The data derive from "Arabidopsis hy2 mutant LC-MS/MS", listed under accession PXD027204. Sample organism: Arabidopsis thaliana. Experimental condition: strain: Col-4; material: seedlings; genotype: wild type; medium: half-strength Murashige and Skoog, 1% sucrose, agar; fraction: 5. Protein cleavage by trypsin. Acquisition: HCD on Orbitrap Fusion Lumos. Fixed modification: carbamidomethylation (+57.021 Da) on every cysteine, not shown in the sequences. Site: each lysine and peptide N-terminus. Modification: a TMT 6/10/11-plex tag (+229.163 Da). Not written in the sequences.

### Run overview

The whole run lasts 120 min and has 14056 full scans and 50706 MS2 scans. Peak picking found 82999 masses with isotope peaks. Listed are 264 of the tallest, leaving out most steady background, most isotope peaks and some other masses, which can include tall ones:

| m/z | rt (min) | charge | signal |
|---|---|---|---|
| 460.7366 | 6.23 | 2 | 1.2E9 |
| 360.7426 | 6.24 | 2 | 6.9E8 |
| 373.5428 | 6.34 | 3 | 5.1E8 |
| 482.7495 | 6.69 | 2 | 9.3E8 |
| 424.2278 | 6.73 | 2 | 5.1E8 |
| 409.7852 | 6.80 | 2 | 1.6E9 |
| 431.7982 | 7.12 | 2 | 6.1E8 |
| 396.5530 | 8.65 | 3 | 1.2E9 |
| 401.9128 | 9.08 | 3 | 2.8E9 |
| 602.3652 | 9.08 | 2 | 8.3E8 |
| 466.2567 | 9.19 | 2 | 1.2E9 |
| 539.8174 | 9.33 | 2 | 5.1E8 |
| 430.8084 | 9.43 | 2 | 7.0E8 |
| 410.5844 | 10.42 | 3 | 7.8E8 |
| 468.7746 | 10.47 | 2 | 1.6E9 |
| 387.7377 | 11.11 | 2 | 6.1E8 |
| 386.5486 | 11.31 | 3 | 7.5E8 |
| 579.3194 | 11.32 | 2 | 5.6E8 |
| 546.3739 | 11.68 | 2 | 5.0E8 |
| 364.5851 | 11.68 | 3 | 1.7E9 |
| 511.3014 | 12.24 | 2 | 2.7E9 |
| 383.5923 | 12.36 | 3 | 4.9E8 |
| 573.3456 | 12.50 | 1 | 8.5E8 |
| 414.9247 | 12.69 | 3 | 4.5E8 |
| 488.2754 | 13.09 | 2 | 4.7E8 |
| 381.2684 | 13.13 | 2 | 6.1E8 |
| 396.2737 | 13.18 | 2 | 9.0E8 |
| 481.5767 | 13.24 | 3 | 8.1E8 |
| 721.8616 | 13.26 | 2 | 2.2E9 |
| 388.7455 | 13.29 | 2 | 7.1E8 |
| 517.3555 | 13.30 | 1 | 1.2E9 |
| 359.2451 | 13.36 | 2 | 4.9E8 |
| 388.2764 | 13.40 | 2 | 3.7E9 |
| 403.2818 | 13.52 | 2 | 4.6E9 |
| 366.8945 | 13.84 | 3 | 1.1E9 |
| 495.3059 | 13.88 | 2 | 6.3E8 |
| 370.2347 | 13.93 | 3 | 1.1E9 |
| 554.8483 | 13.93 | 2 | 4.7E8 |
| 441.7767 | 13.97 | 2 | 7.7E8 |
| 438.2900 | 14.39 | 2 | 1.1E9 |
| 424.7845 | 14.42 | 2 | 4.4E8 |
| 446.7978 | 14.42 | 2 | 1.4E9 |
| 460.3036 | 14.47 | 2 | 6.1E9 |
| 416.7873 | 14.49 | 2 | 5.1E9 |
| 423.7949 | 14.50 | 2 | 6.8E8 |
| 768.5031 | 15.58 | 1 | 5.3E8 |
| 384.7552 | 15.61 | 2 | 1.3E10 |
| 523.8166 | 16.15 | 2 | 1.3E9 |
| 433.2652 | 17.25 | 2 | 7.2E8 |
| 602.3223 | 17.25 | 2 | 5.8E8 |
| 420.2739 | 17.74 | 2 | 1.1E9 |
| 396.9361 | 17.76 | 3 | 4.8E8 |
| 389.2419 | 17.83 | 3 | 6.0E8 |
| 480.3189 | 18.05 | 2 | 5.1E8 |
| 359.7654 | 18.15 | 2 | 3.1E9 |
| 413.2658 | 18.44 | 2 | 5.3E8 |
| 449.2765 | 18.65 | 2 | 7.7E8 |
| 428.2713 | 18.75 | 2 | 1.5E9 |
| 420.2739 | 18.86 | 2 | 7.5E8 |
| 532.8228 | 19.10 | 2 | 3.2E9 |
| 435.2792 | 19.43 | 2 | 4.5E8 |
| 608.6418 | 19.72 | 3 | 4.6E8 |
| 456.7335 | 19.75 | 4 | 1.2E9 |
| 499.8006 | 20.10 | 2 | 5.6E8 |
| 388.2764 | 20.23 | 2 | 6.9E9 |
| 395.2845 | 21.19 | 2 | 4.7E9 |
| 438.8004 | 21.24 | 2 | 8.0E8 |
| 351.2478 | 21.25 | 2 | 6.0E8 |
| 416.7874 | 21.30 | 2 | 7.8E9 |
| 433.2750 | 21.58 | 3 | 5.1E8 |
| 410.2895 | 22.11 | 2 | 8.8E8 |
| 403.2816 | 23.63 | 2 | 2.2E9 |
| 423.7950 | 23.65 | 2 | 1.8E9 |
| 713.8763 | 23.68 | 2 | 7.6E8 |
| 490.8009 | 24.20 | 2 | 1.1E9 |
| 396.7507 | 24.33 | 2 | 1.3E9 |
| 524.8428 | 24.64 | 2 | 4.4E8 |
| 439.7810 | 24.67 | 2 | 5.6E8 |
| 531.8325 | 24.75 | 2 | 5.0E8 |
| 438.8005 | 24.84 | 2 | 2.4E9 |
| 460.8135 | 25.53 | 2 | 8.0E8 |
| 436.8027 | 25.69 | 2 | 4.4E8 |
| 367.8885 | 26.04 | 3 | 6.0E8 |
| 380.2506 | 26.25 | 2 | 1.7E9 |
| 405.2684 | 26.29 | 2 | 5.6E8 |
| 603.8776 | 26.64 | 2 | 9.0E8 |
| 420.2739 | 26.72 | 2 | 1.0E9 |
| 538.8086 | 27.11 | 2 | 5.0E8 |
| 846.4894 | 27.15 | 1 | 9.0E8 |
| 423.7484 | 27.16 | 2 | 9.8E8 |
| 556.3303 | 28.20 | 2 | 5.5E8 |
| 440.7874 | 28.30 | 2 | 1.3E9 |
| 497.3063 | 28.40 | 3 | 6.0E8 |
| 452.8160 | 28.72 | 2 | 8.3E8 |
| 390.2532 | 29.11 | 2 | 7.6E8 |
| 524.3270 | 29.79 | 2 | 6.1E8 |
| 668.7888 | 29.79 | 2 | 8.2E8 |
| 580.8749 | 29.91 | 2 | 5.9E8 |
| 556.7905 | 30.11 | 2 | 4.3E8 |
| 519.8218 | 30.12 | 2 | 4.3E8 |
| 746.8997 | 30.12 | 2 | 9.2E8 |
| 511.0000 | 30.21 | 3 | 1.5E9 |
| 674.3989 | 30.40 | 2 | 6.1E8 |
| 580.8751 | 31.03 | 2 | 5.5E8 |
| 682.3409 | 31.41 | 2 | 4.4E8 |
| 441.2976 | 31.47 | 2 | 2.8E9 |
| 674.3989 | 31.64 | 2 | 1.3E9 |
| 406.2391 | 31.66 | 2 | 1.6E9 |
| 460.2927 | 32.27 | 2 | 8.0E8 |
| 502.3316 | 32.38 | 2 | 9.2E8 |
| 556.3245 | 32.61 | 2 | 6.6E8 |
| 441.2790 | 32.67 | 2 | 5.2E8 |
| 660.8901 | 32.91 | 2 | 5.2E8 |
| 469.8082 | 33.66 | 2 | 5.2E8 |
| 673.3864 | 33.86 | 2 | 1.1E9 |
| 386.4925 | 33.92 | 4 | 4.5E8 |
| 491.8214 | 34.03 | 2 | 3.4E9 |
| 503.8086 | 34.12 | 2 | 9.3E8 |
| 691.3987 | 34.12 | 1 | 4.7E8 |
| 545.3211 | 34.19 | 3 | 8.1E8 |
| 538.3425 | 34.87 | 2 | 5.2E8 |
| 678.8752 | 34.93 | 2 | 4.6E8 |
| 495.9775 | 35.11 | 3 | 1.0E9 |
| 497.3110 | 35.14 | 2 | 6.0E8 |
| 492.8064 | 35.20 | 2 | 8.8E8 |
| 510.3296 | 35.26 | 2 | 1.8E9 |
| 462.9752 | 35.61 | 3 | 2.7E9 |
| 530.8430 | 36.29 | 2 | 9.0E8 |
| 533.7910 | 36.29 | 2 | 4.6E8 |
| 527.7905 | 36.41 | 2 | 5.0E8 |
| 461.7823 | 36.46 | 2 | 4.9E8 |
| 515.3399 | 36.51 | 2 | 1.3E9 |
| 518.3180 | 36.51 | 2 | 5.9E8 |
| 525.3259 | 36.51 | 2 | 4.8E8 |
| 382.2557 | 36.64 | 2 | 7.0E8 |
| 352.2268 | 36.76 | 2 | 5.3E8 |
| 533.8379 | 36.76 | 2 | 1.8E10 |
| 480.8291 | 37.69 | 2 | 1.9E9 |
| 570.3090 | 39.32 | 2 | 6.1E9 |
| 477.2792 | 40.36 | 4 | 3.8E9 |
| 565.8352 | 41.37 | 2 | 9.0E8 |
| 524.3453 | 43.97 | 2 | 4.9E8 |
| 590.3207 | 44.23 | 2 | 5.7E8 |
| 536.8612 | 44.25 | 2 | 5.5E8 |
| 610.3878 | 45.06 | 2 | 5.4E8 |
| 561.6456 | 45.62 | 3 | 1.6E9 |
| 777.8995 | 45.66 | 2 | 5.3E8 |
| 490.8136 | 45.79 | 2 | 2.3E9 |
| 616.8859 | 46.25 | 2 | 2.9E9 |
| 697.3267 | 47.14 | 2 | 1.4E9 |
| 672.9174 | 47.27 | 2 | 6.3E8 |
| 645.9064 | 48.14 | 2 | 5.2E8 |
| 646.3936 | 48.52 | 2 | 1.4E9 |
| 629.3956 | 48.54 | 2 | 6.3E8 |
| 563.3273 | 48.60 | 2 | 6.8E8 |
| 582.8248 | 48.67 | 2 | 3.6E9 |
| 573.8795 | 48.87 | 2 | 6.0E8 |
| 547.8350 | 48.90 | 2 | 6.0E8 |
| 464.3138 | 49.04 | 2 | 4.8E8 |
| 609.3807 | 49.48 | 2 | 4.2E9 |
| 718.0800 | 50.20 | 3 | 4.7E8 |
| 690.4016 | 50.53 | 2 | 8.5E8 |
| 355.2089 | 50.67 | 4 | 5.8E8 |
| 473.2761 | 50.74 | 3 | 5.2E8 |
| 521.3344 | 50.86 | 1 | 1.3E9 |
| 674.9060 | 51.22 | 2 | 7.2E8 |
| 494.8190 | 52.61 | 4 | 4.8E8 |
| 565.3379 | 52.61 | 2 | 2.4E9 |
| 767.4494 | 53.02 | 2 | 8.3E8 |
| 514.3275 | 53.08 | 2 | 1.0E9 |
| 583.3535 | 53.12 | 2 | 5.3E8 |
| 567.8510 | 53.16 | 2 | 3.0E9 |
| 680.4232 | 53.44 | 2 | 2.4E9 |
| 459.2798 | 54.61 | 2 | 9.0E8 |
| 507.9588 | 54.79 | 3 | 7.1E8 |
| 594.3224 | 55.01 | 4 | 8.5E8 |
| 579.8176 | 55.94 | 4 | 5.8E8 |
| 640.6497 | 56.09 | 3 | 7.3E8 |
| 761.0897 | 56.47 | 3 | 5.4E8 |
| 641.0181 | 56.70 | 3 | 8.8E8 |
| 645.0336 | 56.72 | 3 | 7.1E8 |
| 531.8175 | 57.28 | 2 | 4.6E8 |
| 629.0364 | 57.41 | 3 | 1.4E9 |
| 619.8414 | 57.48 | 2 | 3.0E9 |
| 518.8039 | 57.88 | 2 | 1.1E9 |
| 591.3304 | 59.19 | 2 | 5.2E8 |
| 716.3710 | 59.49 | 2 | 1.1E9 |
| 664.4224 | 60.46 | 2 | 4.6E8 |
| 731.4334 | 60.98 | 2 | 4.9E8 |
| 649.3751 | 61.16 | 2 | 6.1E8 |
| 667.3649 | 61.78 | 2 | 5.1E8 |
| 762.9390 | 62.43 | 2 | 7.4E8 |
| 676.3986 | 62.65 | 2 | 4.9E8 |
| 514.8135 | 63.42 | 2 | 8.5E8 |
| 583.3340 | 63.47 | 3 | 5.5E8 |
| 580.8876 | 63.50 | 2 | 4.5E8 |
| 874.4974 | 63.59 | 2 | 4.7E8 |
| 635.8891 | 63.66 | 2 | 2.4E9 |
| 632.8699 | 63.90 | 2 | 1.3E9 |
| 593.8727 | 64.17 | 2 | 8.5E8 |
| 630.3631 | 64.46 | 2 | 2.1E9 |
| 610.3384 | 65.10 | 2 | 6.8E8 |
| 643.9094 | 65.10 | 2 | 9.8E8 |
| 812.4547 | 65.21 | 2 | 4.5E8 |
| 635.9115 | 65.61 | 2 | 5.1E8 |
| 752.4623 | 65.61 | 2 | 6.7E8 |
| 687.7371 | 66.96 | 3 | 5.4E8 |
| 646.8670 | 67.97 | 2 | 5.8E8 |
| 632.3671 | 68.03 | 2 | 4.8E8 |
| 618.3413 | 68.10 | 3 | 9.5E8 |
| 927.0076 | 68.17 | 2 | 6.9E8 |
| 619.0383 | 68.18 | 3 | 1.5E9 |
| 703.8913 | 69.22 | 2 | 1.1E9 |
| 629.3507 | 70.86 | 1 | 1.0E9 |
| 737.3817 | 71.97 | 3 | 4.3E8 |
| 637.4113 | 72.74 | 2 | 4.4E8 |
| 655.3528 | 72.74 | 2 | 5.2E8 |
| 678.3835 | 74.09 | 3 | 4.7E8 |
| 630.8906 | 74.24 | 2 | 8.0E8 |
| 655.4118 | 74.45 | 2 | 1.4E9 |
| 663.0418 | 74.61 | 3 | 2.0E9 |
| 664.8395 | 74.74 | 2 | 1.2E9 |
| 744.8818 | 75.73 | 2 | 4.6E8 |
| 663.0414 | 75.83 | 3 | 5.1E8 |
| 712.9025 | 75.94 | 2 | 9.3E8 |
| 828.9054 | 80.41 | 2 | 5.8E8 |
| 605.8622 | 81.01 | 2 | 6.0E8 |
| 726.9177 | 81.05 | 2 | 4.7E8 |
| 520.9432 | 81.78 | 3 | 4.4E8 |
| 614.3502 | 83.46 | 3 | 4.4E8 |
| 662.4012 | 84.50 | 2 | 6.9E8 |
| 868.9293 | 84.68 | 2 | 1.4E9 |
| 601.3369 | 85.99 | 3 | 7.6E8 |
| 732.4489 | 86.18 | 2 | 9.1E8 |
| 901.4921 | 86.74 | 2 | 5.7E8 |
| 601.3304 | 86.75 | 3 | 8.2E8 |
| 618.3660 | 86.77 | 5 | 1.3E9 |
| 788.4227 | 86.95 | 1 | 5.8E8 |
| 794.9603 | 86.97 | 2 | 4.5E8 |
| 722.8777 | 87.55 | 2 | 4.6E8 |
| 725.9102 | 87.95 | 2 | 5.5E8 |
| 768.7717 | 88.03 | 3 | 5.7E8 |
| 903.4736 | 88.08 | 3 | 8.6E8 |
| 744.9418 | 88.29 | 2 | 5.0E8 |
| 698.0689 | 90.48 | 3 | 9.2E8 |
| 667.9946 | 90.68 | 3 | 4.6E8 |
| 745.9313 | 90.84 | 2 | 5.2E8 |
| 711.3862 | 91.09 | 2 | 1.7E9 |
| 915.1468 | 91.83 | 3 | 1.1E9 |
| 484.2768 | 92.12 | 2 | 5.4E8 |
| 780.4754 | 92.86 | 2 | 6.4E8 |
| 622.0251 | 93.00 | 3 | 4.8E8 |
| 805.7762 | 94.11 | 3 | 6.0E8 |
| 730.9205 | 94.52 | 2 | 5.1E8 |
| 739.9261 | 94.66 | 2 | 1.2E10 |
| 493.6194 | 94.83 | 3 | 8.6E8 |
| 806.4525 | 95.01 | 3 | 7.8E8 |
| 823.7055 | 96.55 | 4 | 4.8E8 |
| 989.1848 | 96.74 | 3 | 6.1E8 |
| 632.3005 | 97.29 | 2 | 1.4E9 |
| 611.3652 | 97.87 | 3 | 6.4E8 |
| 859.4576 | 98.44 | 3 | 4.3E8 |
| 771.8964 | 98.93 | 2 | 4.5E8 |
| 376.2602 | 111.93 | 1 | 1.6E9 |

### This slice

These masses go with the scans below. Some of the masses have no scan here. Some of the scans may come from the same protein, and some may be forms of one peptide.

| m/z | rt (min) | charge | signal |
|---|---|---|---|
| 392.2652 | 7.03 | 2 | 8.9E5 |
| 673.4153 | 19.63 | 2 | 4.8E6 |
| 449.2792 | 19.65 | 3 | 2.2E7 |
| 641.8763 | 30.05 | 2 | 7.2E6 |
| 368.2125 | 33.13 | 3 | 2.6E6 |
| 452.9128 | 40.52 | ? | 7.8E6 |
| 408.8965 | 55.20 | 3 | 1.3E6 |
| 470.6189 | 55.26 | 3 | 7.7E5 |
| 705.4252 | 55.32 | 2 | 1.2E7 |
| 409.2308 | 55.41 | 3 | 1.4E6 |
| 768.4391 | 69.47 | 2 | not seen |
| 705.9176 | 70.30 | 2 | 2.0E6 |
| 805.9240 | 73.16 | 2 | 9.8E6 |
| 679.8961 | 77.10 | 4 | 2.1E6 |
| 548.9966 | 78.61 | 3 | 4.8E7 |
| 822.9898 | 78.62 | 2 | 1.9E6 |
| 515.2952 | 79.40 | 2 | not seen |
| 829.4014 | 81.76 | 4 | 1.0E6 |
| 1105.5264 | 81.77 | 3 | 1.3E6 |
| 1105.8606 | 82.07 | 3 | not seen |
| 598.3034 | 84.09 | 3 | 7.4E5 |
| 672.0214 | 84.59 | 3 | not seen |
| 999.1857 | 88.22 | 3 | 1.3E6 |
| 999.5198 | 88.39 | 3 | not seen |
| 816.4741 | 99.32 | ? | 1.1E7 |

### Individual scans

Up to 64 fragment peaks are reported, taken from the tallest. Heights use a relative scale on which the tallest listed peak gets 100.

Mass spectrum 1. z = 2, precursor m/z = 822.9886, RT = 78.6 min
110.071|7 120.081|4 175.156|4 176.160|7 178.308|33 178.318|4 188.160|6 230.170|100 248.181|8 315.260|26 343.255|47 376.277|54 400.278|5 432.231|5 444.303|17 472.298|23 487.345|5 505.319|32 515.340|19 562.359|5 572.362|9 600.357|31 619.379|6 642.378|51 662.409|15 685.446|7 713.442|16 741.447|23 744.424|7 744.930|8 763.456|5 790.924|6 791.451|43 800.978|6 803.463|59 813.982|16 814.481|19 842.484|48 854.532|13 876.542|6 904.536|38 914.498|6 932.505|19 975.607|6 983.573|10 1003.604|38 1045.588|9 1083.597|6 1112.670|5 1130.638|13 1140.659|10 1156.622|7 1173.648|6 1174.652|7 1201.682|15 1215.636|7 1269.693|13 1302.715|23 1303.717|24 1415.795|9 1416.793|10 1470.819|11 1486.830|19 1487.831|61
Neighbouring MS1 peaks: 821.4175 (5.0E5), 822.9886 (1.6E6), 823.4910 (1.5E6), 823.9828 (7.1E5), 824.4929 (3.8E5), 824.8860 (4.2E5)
Possible peptides:
#1 LTAFELVHEK, probability 0.99
Fragment matches:
376.277 → y1+
505.319 → y2+
642.378 → y3+
741.447 → y4+
854.532 → y5+
983.573 → y6+
1130.638 → y7+
1201.682 → y8+
343.255 → b1+
444.303 → b2+
515.340 → b3+
662.409 → b4+
791.451 → b5+
904.536 → b6+
1003.604 → b7+
1140.659 → b8+
315.260 → a1+
487.345 → a3+
763.456 → a5+
876.542 → a6+
975.607 → a7+
1112.670 → a8+
813.982 → p-H2O++
814.481 → p-NH3++
110.071 → imm(H)
120.081 → imm(F)
230.170 → whole tag
Another precursor seems to contribute: LEQIEPSGWK/2 at m/z 822.97, with b2+ 472.298, y2+ 562.359, b3+ 600.357, y3+ 619.379, b4+ 713.442, y5+ 803.463, b5+ 842.484, y6+ 932.505, y7+ 1045.588, b8+ 1083.597, y8+ 1173.648

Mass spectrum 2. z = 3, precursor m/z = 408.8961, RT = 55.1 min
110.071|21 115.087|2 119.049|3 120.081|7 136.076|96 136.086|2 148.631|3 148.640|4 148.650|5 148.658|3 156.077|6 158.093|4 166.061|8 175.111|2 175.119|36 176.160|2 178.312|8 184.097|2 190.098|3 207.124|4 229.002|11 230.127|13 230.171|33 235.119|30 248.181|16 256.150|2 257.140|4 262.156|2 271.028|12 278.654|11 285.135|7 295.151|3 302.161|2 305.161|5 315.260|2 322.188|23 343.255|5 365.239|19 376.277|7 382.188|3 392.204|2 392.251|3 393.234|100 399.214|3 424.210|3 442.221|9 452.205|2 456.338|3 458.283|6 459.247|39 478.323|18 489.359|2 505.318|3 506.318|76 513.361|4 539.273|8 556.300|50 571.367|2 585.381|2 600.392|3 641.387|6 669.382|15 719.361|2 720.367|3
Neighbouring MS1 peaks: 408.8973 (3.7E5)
Possible peptides:
#1 YLYPHFR, probability 0.99
Fragment matches:
175.119 → y1+
322.188 → y2+
459.247 → y3+
230.127 → y3++
556.300 → y4+
278.654 → y4++
719.361 → y5+
393.234 → b1+
506.318 → b2+
669.382 → b3+
158.093 → y1-NH3+
305.161 → y2-NH3+
442.221 → y3-NH3+
539.273 → y4-NH3+
365.239 → a1+
478.323 → a2+
641.387 → a3+
207.124 → int PH-CO
235.119 → int PH
257.140 → int HF-CO
285.135 → int HF
382.188 → int PHF
110.071 → imm(H)
120.081 → imm(F)
136.076 → imm(Y)
230.171 → whole tag

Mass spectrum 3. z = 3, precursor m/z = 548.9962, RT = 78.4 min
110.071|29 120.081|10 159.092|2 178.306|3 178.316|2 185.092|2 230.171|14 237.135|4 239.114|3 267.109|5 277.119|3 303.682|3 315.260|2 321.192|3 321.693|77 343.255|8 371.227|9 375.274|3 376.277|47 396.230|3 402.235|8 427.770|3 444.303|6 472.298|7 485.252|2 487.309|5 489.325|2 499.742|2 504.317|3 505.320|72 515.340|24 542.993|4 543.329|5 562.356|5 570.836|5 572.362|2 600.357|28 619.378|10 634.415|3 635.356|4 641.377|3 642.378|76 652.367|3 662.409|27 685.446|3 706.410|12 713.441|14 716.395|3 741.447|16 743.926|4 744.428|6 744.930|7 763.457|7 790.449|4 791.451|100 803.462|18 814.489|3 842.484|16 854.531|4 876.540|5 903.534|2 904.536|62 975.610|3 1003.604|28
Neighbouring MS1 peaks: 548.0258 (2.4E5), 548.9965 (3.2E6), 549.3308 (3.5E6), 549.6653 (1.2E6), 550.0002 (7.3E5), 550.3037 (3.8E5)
Same neutral mass as scan 1, in a different charge state and at about the same time. Recurring here: scan 1's b5+, b6+, b7+, y1+, y2+, y3+, y4+ and y5+.
Possible peptides:
#1 LTAFELVHEK, probability 0.99
Fragment matches:
376.277 → y1+
505.320 → y2+
642.378 → y3+
321.693 → y3++
741.447 → y4+
371.227 → y4++
854.531 → y5+
427.770 → y5++
343.255 → b1+
444.303 → b2+
515.340 → b3+
662.409 → b4+
791.451 → b5+
904.536 → b6+
1003.604 → b7+
570.836 → b8++
635.356 → b9++
487.309 → y2-H2O+
315.260 → a1+
634.415 → a4+
763.457 → a5+
876.540 → a6+
975.610 → a7+
542.993 → p-H2O+++
237.135 → int VH
239.114 → int HE-CO
267.109 → int HE
277.119 → int FE
110.071 → imm(H)
120.081 → imm(F)
230.171 → whole tag
543.329 → p-H2O+++ M+1
Another precursor seems to contribute: LEQIEPSGWK/3 at m/z 548.99, with b2+ 472.298, y2+ 562.356, b3+ 600.357, y3+ 619.378, y4+ 706.410, b4+ 713.441, y5+ 803.462, b5+ 842.484

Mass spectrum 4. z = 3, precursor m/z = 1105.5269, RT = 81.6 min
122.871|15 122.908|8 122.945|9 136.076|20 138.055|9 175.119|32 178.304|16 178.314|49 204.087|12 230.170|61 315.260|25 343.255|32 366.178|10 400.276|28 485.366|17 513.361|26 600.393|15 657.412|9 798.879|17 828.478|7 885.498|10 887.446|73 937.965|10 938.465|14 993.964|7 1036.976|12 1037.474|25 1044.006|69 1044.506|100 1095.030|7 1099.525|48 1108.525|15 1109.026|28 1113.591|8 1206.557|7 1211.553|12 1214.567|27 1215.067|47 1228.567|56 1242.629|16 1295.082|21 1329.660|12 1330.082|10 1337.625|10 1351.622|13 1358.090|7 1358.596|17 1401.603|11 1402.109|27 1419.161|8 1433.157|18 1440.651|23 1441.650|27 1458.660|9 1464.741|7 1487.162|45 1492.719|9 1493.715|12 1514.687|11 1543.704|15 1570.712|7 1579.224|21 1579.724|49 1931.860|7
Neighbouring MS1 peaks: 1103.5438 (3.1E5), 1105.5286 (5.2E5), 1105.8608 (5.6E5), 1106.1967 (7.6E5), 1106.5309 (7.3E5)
Possible peptides:
#1 LGLSGGGGGGGGGESYPERPDEPDCIYYLR, probability 0.99
Fragment matches:
175.119 → y1+
887.446 → y6+
1099.525 → y8+
1228.567 → y9+
1440.651 → y11+
798.879 → y12++
1036.976 → y16++
1358.090 → y26++
1401.603 → y27++
343.255 → b1+
400.276 → b2+
513.361 → b3+
600.393 → b4+
657.412 → b5+
828.478 → b8+
885.498 → b9+
1113.591 → b13+
1242.629 → b14+
1329.660 → b15+
1492.719 → b16+
937.965 → b19++
1044.006 → b21++
1108.525 → b22++
1214.567 → b24++
1579.724 → y12-NH3+
315.260 → a1+
485.366 → a3+
136.076 → imm(Y)
230.170 → whole tag
938.465 → b19++ M+1
1037.474 → y16++ M+1
1044.506 → b21++ M+1
1109.026 → b22++ M+1
1215.067 → b24++ M+1
1358.596 → y26++ M+1
1402.109 → y27++ M+1
1441.650 → y11+ M+1
1493.715 → b16+ M+1

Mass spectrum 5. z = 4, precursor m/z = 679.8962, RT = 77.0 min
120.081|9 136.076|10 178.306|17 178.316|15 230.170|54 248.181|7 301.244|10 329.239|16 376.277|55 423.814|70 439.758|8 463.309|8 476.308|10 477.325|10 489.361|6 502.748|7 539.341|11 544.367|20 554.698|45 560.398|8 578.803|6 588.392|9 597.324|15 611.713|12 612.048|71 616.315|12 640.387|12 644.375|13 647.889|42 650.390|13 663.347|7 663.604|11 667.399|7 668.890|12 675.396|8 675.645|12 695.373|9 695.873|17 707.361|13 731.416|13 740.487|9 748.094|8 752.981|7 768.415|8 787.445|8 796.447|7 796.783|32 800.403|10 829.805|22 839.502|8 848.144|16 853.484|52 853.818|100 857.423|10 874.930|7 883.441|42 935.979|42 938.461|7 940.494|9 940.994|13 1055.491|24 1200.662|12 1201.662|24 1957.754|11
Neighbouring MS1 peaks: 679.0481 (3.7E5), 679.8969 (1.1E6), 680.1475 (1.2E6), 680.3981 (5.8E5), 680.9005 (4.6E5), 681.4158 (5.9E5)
Possible peptides:
#1 VFYEDGDKETLDLKK, probability 0.98
Fragment matches:
376.277 → y1+
423.814 → y3++
588.392 → y6++
554.698 → y8+++
612.048 → y10+++
650.390 → y11+++
796.783 → y14+++
329.239 → b1+
476.308 → b2+
768.415 → b4+
883.441 → b5+
1055.491 → b7+
935.979 → b12++
301.244 → a1+
675.396 → p-H2O++++
675.645 → p-NH3++++
120.081 → imm(F)
136.076 → imm(Y)
230.170 → whole tag

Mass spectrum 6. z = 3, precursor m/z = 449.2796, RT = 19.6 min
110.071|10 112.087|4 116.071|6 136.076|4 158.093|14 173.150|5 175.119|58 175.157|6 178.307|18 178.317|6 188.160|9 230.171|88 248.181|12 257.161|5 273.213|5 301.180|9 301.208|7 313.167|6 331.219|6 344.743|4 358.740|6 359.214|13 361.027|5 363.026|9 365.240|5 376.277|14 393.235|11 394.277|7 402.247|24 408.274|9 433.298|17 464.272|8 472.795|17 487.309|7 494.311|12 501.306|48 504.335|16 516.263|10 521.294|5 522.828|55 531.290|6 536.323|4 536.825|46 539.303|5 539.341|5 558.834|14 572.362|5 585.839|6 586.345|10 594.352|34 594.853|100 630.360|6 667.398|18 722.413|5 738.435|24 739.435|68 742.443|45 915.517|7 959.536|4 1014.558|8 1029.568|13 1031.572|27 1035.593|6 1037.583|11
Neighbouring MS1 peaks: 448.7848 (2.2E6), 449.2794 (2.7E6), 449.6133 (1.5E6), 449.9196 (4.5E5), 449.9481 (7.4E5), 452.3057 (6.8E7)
Possible peptides:
#1 EKVEGAVR, probability 0.99
Fragment matches:
175.119 → y1+
402.247 → y4+
531.290 → y5+
630.360 → y6+
494.311 → y7++
359.214 → b1+
358.740 → b2++
408.274 → b3++
472.795 → b4++
501.306 → b5++
536.825 → b6++
158.093 → y1-NH3+
257.161 → y2-NH3+
331.219 → a1+
112.087 → imm(R-NH3)
230.171 → whole tag

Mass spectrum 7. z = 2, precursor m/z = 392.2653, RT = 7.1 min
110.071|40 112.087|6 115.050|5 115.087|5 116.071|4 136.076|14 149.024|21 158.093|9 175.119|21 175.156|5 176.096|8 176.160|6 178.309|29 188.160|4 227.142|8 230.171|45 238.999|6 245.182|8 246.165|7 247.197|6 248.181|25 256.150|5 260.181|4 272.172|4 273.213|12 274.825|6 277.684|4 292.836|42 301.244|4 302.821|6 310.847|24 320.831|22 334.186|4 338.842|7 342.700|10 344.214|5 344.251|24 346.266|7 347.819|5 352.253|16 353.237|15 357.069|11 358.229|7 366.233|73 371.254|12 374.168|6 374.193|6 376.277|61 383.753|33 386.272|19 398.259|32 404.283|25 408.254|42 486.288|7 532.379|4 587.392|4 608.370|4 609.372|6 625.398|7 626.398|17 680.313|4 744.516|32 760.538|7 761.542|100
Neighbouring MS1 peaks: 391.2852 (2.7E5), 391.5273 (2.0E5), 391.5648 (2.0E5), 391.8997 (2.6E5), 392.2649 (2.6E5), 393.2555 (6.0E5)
Possible peptides: unknown

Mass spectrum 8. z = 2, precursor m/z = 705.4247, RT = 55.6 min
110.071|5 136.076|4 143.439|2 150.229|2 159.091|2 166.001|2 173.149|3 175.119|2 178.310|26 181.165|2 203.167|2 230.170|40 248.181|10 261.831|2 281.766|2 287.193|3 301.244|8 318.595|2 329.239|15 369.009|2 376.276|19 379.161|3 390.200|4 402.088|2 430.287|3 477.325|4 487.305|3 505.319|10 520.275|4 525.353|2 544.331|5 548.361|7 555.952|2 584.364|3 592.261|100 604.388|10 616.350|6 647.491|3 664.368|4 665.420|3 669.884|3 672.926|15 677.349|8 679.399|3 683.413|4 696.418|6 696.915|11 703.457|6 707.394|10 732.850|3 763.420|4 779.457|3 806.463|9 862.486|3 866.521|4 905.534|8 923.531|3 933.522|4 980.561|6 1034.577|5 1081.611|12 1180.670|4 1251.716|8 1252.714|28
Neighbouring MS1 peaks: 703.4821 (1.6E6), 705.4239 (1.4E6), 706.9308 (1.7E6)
Possible peptides:
#1 VTNYVVEK, probability 0.99
Fragment matches:
376.276 → y1+
505.319 → y2+
604.388 → y3+
703.457 → y4+
866.521 → y5+
980.561 → y6+
1081.611 → y7+
329.239 → b1+
430.287 → b2+
544.331 → b3+
707.394 → b4+
806.463 → b5+
905.534 → b6+
1034.577 → b7+
487.305 → y2-H2O+
301.244 → a1+
679.399 → a4+
696.418 → p-H2O++
696.915 → p-NH3++
379.161 → int TNY
136.076 → imm(Y)
230.170 → whole tag

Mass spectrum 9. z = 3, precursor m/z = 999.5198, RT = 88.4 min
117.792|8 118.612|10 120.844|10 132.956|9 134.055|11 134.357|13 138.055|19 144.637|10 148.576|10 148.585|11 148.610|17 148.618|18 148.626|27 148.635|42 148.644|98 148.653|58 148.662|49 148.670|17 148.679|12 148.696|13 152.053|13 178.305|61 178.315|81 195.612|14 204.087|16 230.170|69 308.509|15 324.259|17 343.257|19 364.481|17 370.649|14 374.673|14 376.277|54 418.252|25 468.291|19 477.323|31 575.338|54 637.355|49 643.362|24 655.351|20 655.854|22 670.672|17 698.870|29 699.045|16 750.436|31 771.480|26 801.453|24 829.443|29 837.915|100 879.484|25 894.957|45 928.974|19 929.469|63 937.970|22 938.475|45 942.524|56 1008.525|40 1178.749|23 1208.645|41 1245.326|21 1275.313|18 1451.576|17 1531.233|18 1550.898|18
Possible peptides:
#1 KYANVDCSYDLSLEELCTK with an M+1 precursor, probability 0.99
Fragment matches:
376.277 → y1+
477.323 → y2+
637.355 → y3+
750.436 → y4+
879.484 → y5+
1008.525 → y6+
1208.645 → y8+
468.291 → b4++
575.338 → b6++
655.351 → b7++
698.870 → b8++
837.915 → b10++
937.970 → b12++
928.974 → b12-H2O++
929.469 → b12-NH3++
230.170 → whole tag
655.854 → b7++ M+1
938.475 → b12++ M+1

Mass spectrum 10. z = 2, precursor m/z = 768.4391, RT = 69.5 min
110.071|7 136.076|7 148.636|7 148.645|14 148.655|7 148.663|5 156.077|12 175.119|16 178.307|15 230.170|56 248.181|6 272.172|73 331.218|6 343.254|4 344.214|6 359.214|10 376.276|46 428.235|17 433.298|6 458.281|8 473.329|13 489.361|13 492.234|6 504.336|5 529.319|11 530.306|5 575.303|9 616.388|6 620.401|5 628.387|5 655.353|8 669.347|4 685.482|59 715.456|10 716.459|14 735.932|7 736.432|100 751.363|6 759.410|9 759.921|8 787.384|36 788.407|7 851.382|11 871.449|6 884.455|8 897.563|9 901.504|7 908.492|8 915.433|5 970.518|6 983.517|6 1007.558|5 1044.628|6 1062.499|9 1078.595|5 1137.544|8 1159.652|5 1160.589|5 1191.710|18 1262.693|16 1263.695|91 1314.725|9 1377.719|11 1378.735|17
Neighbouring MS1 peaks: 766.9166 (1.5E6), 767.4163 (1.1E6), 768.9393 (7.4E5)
Possible peptides:
#1 EVAVCLMQK, probability 0.90
Fragment matches:
376.276 → y1+
504.336 → y2+
908.492 → y5+
1007.558 → y6+
1078.595 → y7+
359.214 → b1+
458.281 → b2+
529.319 → b3+
628.387 → b4+
901.504 → b6+
331.218 → a1+
759.921 → p-NH3++
230.170 → whole tag

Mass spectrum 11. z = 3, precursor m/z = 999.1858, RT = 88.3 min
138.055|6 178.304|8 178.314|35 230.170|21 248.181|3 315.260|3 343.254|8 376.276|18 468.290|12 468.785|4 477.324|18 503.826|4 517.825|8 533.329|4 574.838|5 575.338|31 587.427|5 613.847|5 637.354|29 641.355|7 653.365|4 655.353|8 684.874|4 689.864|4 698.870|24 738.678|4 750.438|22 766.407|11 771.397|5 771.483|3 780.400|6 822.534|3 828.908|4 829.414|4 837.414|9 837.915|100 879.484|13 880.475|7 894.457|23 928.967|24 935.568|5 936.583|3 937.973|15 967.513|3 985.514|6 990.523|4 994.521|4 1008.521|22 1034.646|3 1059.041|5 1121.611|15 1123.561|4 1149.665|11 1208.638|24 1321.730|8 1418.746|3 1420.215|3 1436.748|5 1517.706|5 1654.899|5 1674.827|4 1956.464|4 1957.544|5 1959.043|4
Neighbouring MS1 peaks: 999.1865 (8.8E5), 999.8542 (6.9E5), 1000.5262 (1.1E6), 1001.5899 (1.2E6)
Possible peptides:
#1 KYANVDCSYDLSLEELCTK, probability 0.99
Fragment matches:
376.276 → y1+
477.324 → y2+
637.354 → y3+
750.438 → y4+
879.484 → y5+
1008.521 → y6+
1121.611 → y7+
1208.638 → y8+
1321.730 → y9+
1436.748 → y10+
587.427 → b1+
935.568 → b4+
468.290 → b4++
1034.646 → b5+
517.825 → b5++
1149.665 → b6+
575.338 → b6++
655.353 → b7++
698.870 → b8++
780.400 → b9++
1674.827 → b10+
837.915 → b10++
894.457 → b11++
937.973 → b12++
994.521 → b13++
1059.041 → b14++
1123.561 → b15++
990.523 → y6-H2O+
1418.746 → y10-H2O+
689.864 → b8-H2O++
771.397 → b9-H2O++
828.908 → b10-H2O++
829.414 → b10-NH3++
928.967 → b12-H2O++
985.514 → b13-H2O++
230.170 → whole tag

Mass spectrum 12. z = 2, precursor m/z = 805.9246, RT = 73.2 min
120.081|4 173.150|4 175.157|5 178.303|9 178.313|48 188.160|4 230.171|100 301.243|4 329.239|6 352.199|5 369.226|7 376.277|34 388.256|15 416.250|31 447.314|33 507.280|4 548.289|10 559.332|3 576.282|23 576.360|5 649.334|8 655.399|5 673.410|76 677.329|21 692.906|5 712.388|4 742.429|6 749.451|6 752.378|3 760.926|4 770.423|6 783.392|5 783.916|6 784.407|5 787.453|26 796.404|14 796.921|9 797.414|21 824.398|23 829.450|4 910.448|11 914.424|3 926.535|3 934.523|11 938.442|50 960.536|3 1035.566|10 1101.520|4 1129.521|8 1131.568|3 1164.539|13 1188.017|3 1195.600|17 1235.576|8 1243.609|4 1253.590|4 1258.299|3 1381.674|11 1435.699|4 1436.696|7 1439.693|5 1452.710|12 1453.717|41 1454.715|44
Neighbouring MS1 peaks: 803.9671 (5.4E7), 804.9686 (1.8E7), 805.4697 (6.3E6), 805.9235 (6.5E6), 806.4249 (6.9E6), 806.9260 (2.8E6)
Possible peptides:
#1 WCTFNPEAK, probability 0.99
Fragment matches:
376.277 → y1+
447.314 → y2+
576.360 → y3+
673.410 → y4+
787.453 → y5+
934.523 → y6+
1035.566 → y7+
1195.600 → y8+
416.250 → b1+
576.282 → b2+
677.329 → b3+
824.398 → b4+
938.442 → b5+
1164.539 → b7+
1235.576 → b8+
559.332 → y3-NH3+
655.399 → y4-H2O+
770.423 → y5-NH3+
388.256 → a1+
548.289 → a2+
649.334 → a3+
796.404 → a4+
910.448 → a5+
796.921 → p-H2O++
797.414 → p-NH3++
120.081 → imm(F)
230.171 → whole tag
Another precursor seems to contribute: GGYFEMTNLPPR/2 at m/z 805.92, with y3+ 369.226, b3+ 507.280, b5+ 783.392, b6+ 914.424, b8+ 1129.521

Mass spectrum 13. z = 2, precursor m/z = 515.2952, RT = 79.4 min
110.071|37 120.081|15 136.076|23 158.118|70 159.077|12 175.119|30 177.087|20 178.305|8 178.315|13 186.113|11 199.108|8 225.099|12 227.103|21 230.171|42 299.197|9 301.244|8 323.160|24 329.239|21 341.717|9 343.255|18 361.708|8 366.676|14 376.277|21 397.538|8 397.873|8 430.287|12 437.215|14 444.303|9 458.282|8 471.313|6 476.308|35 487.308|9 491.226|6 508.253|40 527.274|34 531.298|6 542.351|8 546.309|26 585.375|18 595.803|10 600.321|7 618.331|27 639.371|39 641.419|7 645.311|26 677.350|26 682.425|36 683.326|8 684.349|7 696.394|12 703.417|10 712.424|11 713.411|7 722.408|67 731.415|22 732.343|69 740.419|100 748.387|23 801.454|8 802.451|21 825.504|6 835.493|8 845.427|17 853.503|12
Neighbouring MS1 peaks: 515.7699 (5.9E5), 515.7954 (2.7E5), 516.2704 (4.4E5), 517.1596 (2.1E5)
Possible peptides:
#1 VFYTIAS, probability 0.50
#2 none of these, probability 0.50
Fragment matches:
177.087 → y2+
329.239 → b1+
476.308 → b2+
639.371 → b3+
740.419 → b4+
853.503 → b5+
159.077 → y2-H2O+
722.408 → b4-H2O+
835.493 → b5-H2O+
301.244 → a1+
712.424 → a4+
825.504 → a5+
120.081 → imm(F)
136.076 → imm(Y)
230.171 → whole tag

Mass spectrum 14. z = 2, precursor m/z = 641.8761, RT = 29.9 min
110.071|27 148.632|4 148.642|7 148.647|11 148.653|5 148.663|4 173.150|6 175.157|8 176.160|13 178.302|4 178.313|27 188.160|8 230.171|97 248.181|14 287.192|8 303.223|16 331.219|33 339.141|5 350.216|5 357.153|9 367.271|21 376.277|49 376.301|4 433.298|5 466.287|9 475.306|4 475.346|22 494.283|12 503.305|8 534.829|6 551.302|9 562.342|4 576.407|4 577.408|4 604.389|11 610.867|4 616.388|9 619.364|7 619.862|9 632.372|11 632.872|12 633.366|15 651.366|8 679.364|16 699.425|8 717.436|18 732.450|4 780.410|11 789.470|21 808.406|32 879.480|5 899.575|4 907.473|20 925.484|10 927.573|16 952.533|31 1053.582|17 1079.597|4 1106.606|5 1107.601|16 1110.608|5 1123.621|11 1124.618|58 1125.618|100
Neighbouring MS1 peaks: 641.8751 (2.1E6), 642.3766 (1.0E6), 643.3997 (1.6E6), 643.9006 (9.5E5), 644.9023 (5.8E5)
Possible peptides:
#1 TYGQEVK, probability 0.99
Fragment matches:
376.277 → y1+
475.346 → y2+
604.389 → y3+
732.450 → y4+
789.470 → y5+
952.533 → y6+
331.219 → b1+
494.283 → b2+
551.302 → b3+
679.364 → b4+
808.406 → b5+
907.473 → b6+
303.223 → a1+
466.287 → a2+
651.366 → a4+
780.410 → a5+
879.480 → a6+
632.872 → p-H2O++
633.366 → p-NH3++
230.171 → whole tag

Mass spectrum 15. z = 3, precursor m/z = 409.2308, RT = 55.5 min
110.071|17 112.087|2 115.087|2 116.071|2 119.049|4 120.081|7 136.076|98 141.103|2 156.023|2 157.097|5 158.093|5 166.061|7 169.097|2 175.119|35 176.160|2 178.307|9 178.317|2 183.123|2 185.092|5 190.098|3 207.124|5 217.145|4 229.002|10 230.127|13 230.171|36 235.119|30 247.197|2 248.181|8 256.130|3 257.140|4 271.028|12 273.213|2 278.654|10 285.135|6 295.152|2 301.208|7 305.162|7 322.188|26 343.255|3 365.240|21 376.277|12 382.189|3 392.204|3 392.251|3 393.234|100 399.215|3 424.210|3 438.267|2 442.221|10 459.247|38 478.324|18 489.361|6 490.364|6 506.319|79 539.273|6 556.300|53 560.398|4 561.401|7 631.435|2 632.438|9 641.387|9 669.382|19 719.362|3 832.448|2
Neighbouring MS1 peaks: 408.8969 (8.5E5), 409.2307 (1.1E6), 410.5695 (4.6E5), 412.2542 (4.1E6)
Possible peptides:
#1 YLYPHFR with an M+1 precursor, probability 0.99
Fragment matches:
175.119 → y1+
322.188 → y2+
459.247 → y3+
230.127 → y3++
556.300 → y4+
278.654 → y4++
719.362 → y5+
832.448 → y6+
393.234 → b1+
506.319 → b2+
669.382 → b3+
158.093 → y1-NH3+
305.162 → y2-NH3+
442.221 → y3-NH3+
539.273 → y4-NH3+
365.240 → a1+
478.324 → a2+
641.387 → a3+
207.124 → int PH-CO
235.119 → int PH
257.140 → int HF-CO
285.135 → int HF
382.189 → int PHF
110.071 → imm(H)
112.087 → imm(R-NH3)
120.081 → imm(F)
136.076 → imm(Y)
230.171 → whole tag

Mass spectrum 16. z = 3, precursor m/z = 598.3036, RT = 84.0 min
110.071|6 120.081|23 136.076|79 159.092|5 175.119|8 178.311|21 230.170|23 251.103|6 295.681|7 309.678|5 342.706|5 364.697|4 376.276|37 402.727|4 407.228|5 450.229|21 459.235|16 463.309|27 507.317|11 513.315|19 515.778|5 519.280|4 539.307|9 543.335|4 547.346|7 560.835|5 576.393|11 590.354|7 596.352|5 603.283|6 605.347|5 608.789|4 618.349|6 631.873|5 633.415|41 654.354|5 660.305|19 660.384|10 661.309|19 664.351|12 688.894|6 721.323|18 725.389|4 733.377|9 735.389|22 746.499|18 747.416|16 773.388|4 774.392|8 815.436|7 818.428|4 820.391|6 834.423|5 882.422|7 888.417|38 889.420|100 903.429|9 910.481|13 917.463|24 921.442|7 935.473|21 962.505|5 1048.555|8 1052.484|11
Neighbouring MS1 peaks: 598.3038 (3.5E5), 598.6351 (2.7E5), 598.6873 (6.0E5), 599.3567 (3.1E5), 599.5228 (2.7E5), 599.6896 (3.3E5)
Possible peptides:
#1 MMNDVTFAM(ox)MK, probability 0.85
#2 none of these, probability 0.15
Fragment matches:
376.276 → y1+
507.317 → y2+
654.354 → y3+
725.389 → y4+
721.323 → b4+
820.391 → b5+
921.442 → b6+
590.354 → y3-CH4SO+
903.429 → b6-H2O+
120.081 → imm(F)
230.170 → whole tag
Another precursor seems to contribute: AM(ox)AVDTTILGLSK/3 at m/z 598.69, with y2+ 463.309, b3+ 519.280, y3+ 576.393, b4+ 618.349, y4+ 633.415, b5+ 733.377, y5+ 746.499, b6+ 834.423, b7+ 935.473, b8+ 1048.555

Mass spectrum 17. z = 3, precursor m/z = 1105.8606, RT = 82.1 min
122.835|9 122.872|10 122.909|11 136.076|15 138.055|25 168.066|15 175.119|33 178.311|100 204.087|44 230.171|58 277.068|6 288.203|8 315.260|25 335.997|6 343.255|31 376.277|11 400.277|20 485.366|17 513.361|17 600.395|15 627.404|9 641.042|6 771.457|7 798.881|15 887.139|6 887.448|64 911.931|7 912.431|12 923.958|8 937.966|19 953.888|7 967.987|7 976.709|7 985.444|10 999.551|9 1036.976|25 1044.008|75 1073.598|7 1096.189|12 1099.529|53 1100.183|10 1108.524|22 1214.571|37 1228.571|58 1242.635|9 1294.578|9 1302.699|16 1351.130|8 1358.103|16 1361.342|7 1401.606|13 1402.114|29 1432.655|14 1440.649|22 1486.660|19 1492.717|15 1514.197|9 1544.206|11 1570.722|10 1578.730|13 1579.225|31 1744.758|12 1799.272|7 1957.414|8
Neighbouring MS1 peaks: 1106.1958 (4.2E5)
Possible peptides:
#1 LGLSGGGGGGGGGESYPERPDEPDCIYYLR with an M+1 precursor, probability 0.99
Fragment matches:
175.119 → y1+
288.203 → y2+
887.448 → y6+
1099.529 → y8+
1228.571 → y9+
1440.649 → y11+
798.881 → y12++
911.931 → y14++
1036.976 → y16++
1358.103 → y26++
1401.606 → y27++
1486.660 → y29++
343.255 → b1+
400.277 → b2+
513.361 → b3+
600.395 → b4+
771.457 → b7+
999.551 → b11+
1242.635 → b14+
1492.717 → b16+
937.966 → b19++
1044.008 → b21++
1108.524 → b22++
1214.571 → b24++
1294.578 → b25++
1351.130 → b26++
1432.655 → b27++
1514.197 → b28++
1570.722 → b29++
985.444 → y7-NH3+
1578.730 → y12-H2O+
315.260 → a1+
485.366 → a3+
136.076 → imm(Y)
230.171 → whole tag
912.431 → y14++ M+1
1402.114 → y27++ M+1

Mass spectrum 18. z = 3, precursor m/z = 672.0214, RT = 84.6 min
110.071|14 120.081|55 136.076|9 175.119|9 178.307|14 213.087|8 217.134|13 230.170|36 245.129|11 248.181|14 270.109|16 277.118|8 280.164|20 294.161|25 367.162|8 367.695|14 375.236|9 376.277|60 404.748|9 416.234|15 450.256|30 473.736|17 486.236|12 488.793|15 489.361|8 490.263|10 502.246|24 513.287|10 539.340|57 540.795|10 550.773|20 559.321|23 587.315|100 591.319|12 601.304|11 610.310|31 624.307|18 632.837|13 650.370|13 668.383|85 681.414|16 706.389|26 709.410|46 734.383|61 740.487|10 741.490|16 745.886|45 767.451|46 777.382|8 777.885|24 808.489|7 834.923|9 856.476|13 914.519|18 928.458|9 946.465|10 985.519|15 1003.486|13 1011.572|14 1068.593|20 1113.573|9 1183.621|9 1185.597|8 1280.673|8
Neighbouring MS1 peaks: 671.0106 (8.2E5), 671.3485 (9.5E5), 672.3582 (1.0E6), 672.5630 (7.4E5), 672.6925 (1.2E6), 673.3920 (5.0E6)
Possible peptides:
#1 GYHFPDGPFVEYK, probability 0.99
Fragment matches:
376.277 → y1+
539.340 → y2+
668.383 → y3+
767.451 → y4+
914.519 → y5+
1011.572 → y6+
1068.593 → y7+
1183.621 → y8+
1280.673 → y9+
450.256 → b2+
587.315 → b3+
294.161 → b3++
734.383 → b4+
367.695 → b4++
946.465 → b6+
473.736 → b6++
1003.486 → b7+
502.246 → b7++
550.773 → b8++
624.307 → b9++
650.370 → y3-H2O+
928.458 → b6-H2O+
559.321 → a3+
706.389 → a4+
213.087 → int PD
217.134 → int FP-CO
245.129 → int FP
270.109 → int PDG
367.162 → int PDGP
110.071 → imm(H)
120.081 → imm(F)
136.076 → imm(Y)
230.170 → whole tag

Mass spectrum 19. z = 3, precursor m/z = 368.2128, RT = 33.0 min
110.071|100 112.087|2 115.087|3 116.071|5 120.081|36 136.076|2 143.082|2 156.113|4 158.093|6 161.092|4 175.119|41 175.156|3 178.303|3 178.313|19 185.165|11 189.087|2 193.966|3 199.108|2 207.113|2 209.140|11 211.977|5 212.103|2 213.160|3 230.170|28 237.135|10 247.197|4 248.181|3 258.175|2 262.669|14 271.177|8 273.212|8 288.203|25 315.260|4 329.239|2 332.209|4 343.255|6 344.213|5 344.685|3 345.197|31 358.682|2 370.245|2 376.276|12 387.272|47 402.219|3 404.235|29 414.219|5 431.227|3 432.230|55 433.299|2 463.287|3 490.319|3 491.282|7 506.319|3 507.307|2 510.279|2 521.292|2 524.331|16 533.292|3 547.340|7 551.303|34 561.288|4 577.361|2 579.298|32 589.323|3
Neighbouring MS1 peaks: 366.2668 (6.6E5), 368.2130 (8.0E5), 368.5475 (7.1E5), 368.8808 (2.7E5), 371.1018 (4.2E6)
Possible peptides:
#1 DSFHVIR, probability 0.99
Fragment matches:
175.119 → y1+
288.203 → y2+
387.272 → y3+
524.331 → y4+
262.669 → y4++
345.197 → b1+
432.230 → b2+
579.298 → b3+
358.682 → b4++
158.093 → y1-NH3+
271.177 → y2-NH3+
370.245 → y3-NH3+
506.319 → y4-H2O+
507.307 → y4-NH3+
414.219 → b2-H2O+
561.288 → b3-H2O+
404.235 → a2+
551.303 → a3+
185.165 → int VI-CO
209.140 → int HV-CO
213.160 → int VI
237.135 → int HV
110.071 → imm(H)
112.087 → imm(R-NH3)
120.081 → imm(F)
230.170 → whole tag

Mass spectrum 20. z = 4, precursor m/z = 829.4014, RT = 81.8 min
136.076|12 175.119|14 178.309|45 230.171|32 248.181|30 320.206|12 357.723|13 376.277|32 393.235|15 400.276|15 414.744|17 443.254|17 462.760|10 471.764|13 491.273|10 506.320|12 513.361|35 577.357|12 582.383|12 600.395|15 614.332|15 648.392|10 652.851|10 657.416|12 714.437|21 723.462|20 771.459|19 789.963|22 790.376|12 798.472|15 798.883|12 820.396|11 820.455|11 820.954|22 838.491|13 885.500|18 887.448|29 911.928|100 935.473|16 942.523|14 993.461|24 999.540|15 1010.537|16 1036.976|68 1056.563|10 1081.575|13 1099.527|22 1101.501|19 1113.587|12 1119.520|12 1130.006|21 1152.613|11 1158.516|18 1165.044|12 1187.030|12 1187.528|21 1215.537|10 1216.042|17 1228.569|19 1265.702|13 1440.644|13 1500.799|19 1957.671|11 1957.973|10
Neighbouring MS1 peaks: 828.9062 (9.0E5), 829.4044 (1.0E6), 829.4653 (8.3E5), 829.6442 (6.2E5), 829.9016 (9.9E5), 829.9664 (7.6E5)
The same neutral mass as scan 4, in a different charge state and at about the same time. The peaks in common include scan 4's b13+, y1+, y6+, y8+, y9+, y11+, y12++ and y16++.
Possible peptides:
#1 LGLSGGGGGGGGGESYPERPDEPDCIYYLR, probability 0.90
Fragment matches:
175.119 → y1+
614.332 → y4+
887.448 → y6+
1099.527 → y8+
1228.569 → y9+
1440.644 → y11+
798.883 → y12++
911.928 → y14++
993.461 → y15++
1036.976 → y16++
1101.501 → y17++
1130.006 → y18++
1158.516 → y19++
1187.030 → y20++
1215.537 → y21++
400.276 → b2+
513.361 → b3+
600.395 → b4+
657.416 → b5+
714.437 → b6+
771.459 → b7+
885.500 → b9+
942.523 → b10+
999.540 → b11+
1056.563 → b12+
1113.587 → b13+
582.383 → b4-H2O+
136.076 → imm(Y)
230.171 → whole tag
1187.528 → y20++ M+1
1216.042 → y21++ M+1

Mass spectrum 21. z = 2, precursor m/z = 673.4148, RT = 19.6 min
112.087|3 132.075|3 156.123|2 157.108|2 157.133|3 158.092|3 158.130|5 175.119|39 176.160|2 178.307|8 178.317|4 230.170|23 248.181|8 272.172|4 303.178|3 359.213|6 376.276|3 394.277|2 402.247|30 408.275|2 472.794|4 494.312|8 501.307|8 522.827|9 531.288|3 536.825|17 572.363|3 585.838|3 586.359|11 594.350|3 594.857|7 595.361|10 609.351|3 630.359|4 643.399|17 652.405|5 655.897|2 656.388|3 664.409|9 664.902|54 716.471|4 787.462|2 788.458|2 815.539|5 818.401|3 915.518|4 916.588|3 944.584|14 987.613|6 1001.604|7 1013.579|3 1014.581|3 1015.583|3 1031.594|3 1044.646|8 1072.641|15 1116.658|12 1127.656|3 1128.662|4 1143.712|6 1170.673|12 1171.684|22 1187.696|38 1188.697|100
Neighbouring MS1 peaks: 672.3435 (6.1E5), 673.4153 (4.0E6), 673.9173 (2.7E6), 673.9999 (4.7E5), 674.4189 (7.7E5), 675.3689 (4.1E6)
Same neutral mass as scan 6, in a different charge state and at about the same time. Shared peaks include scan 6's b4++, b5++, b6++, y1+, y4+, y5+, y6+ and y7++.
Possible peptides:
#1 EKVEGAVR, probability 0.99
Fragment matches:
175.119 → y1+
402.247 → y4+
531.288 → y5+
630.359 → y6+
987.613 → y7+
494.312 → y7++
359.213 → b1+
716.471 → b2+
815.539 → b3+
944.584 → b4+
472.794 → b4++
1001.604 → b5+
501.307 → b5++
1072.641 → b6+
536.825 → b6++
586.359 → b7++
157.108 → y1-H2O+
158.092 → y1-NH3+
916.588 → a4+
1044.646 → a6+
664.409 → p-H2O++
664.902 → p-NH3++
643.399 → int KVEG
112.087 → imm(R-NH3)
230.170 → whole tag

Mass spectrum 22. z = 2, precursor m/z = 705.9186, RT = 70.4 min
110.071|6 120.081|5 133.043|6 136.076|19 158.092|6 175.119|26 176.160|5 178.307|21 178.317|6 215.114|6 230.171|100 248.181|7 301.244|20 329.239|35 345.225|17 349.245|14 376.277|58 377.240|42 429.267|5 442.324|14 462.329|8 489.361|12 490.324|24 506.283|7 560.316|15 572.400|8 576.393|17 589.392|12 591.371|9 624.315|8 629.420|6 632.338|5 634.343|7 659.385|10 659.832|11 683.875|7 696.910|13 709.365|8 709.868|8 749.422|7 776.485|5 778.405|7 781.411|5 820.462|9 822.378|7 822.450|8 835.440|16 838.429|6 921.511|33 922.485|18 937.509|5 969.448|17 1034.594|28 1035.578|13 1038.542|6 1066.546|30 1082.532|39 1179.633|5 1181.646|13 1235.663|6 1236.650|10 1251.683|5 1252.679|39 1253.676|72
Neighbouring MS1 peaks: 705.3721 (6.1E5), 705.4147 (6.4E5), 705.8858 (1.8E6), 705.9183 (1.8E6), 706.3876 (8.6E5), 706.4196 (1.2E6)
Possible peptides:
#1 FITDESLK, probability 0.85
#2 none of these, probability 0.15
Fragment matches:
376.277 → y1+
489.361 → y2+
576.393 → y3+
820.462 → y5+
921.511 → y6+
1034.594 → y7+
377.240 → b1+
490.324 → b2+
591.371 → b3+
835.440 → b5+
349.245 → a1+
462.329 → a2+
696.910 → p-H2O++
120.081 → imm(F)
230.171 → whole tag
Another precursor seems to contribute: VLFCSTEIGR/2 at m/z 705.89, with y1+ 175.119, y3+ 345.225, b2+ 442.324, b3+ 589.392, b4+ 749.422, y7+ 822.378, b6+ 937.509, y8+ 969.448, b7+ 1066.546, y9+ 1082.532, b8+ 1179.633, b9+ 1236.650

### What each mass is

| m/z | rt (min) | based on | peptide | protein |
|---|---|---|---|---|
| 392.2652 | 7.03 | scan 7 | no label | - |
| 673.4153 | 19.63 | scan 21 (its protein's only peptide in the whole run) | EKVEGAVR | UGT73B1 (rests on one peptide) |
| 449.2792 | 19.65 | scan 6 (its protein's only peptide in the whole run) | EKVEGAVR | UGT73B1 (rests on one peptide) |
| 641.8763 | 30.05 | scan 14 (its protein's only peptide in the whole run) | TYGQEVK | CM1 (rests on one peptide) |
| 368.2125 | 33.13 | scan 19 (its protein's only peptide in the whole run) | DSFHVIR | T7N9.16 (O04559) (rests on one peptide) |
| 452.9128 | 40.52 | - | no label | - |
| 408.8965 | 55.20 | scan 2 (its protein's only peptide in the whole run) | YLYPHFR | RPN7 (rests on one peptide) |
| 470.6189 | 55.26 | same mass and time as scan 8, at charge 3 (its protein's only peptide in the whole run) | VTNYVVEK | hypothetical protein (A0A384LLQ1) (rests on one peptide) |
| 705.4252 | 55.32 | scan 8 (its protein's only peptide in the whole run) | VTNYVVEK | hypothetical protein (A0A384LLQ1) (rests on one peptide) |
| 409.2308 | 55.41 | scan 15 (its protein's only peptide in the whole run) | YLYPHFR with an M+1 precursor | RPN7 (rests on one peptide) |
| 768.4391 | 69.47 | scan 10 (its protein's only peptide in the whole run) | EVAVCLMQK | At4g08350 (or a close relative) (rests on one peptide) |
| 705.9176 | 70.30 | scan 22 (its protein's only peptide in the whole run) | FITDESLK | MKD15.20 (rests on one peptide) |
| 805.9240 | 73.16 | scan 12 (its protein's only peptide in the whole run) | WCTFNPEAK | At1g64760 (rests on one peptide) |
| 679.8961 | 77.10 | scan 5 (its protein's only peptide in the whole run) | VFYEDGDKETLDLKK | Tudor/PWWP/MBT superfamily protein (A0A178UB98) (rests on one peptide) |
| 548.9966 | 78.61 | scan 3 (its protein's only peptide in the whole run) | LTAFELVHEK | At2g05830 (rests on one peptide) |
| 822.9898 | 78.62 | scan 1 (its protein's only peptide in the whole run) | LTAFELVHEK | At2g05830 (rests on one peptide) |
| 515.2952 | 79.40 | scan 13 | VFYTIAS (only a guess) | Threonyl and alanyl tRNA synthetase second additional domain-containing protein (A0A1I9LMV6), if the peptide is right |
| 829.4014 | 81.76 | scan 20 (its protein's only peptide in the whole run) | LGLSGGGGGGGGGESYPERPDEPDCIYYLR | At3g06410 (rests on one peptide) |
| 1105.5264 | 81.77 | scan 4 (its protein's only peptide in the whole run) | LGLSGGGGGGGGGESYPERPDEPDCIYYLR | At3g06410 (rests on one peptide) |
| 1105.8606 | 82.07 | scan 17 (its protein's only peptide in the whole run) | LGLSGGGGGGGGGESYPERPDEPDCIYYLR with an M+1 precursor | At3g06410 (rests on one peptide) |
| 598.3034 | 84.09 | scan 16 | MMNDVTFAM(ox)MK | PGDH3 |
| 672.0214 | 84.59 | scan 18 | GYHFPDGPFVEYK | Threonyl and alanyl tRNA synthetase second additional domain-containing protein (A0A1I9LMV6) |
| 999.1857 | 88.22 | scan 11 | KYANVDCSYDLSLEELCTK | PGDH3 |
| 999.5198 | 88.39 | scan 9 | KYANVDCSYDLSLEELCTK with an M+1 precursor | PGDH3 |
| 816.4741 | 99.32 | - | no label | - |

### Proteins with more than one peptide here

- Scans 9, 11 and 16: 2 peptides of D-3-phosphoglycerate dehydrogenase 3, chloroplastic (PGDH3, Q9LT69). These scans cover residues 65-83 and 256-266 of its 588 residues.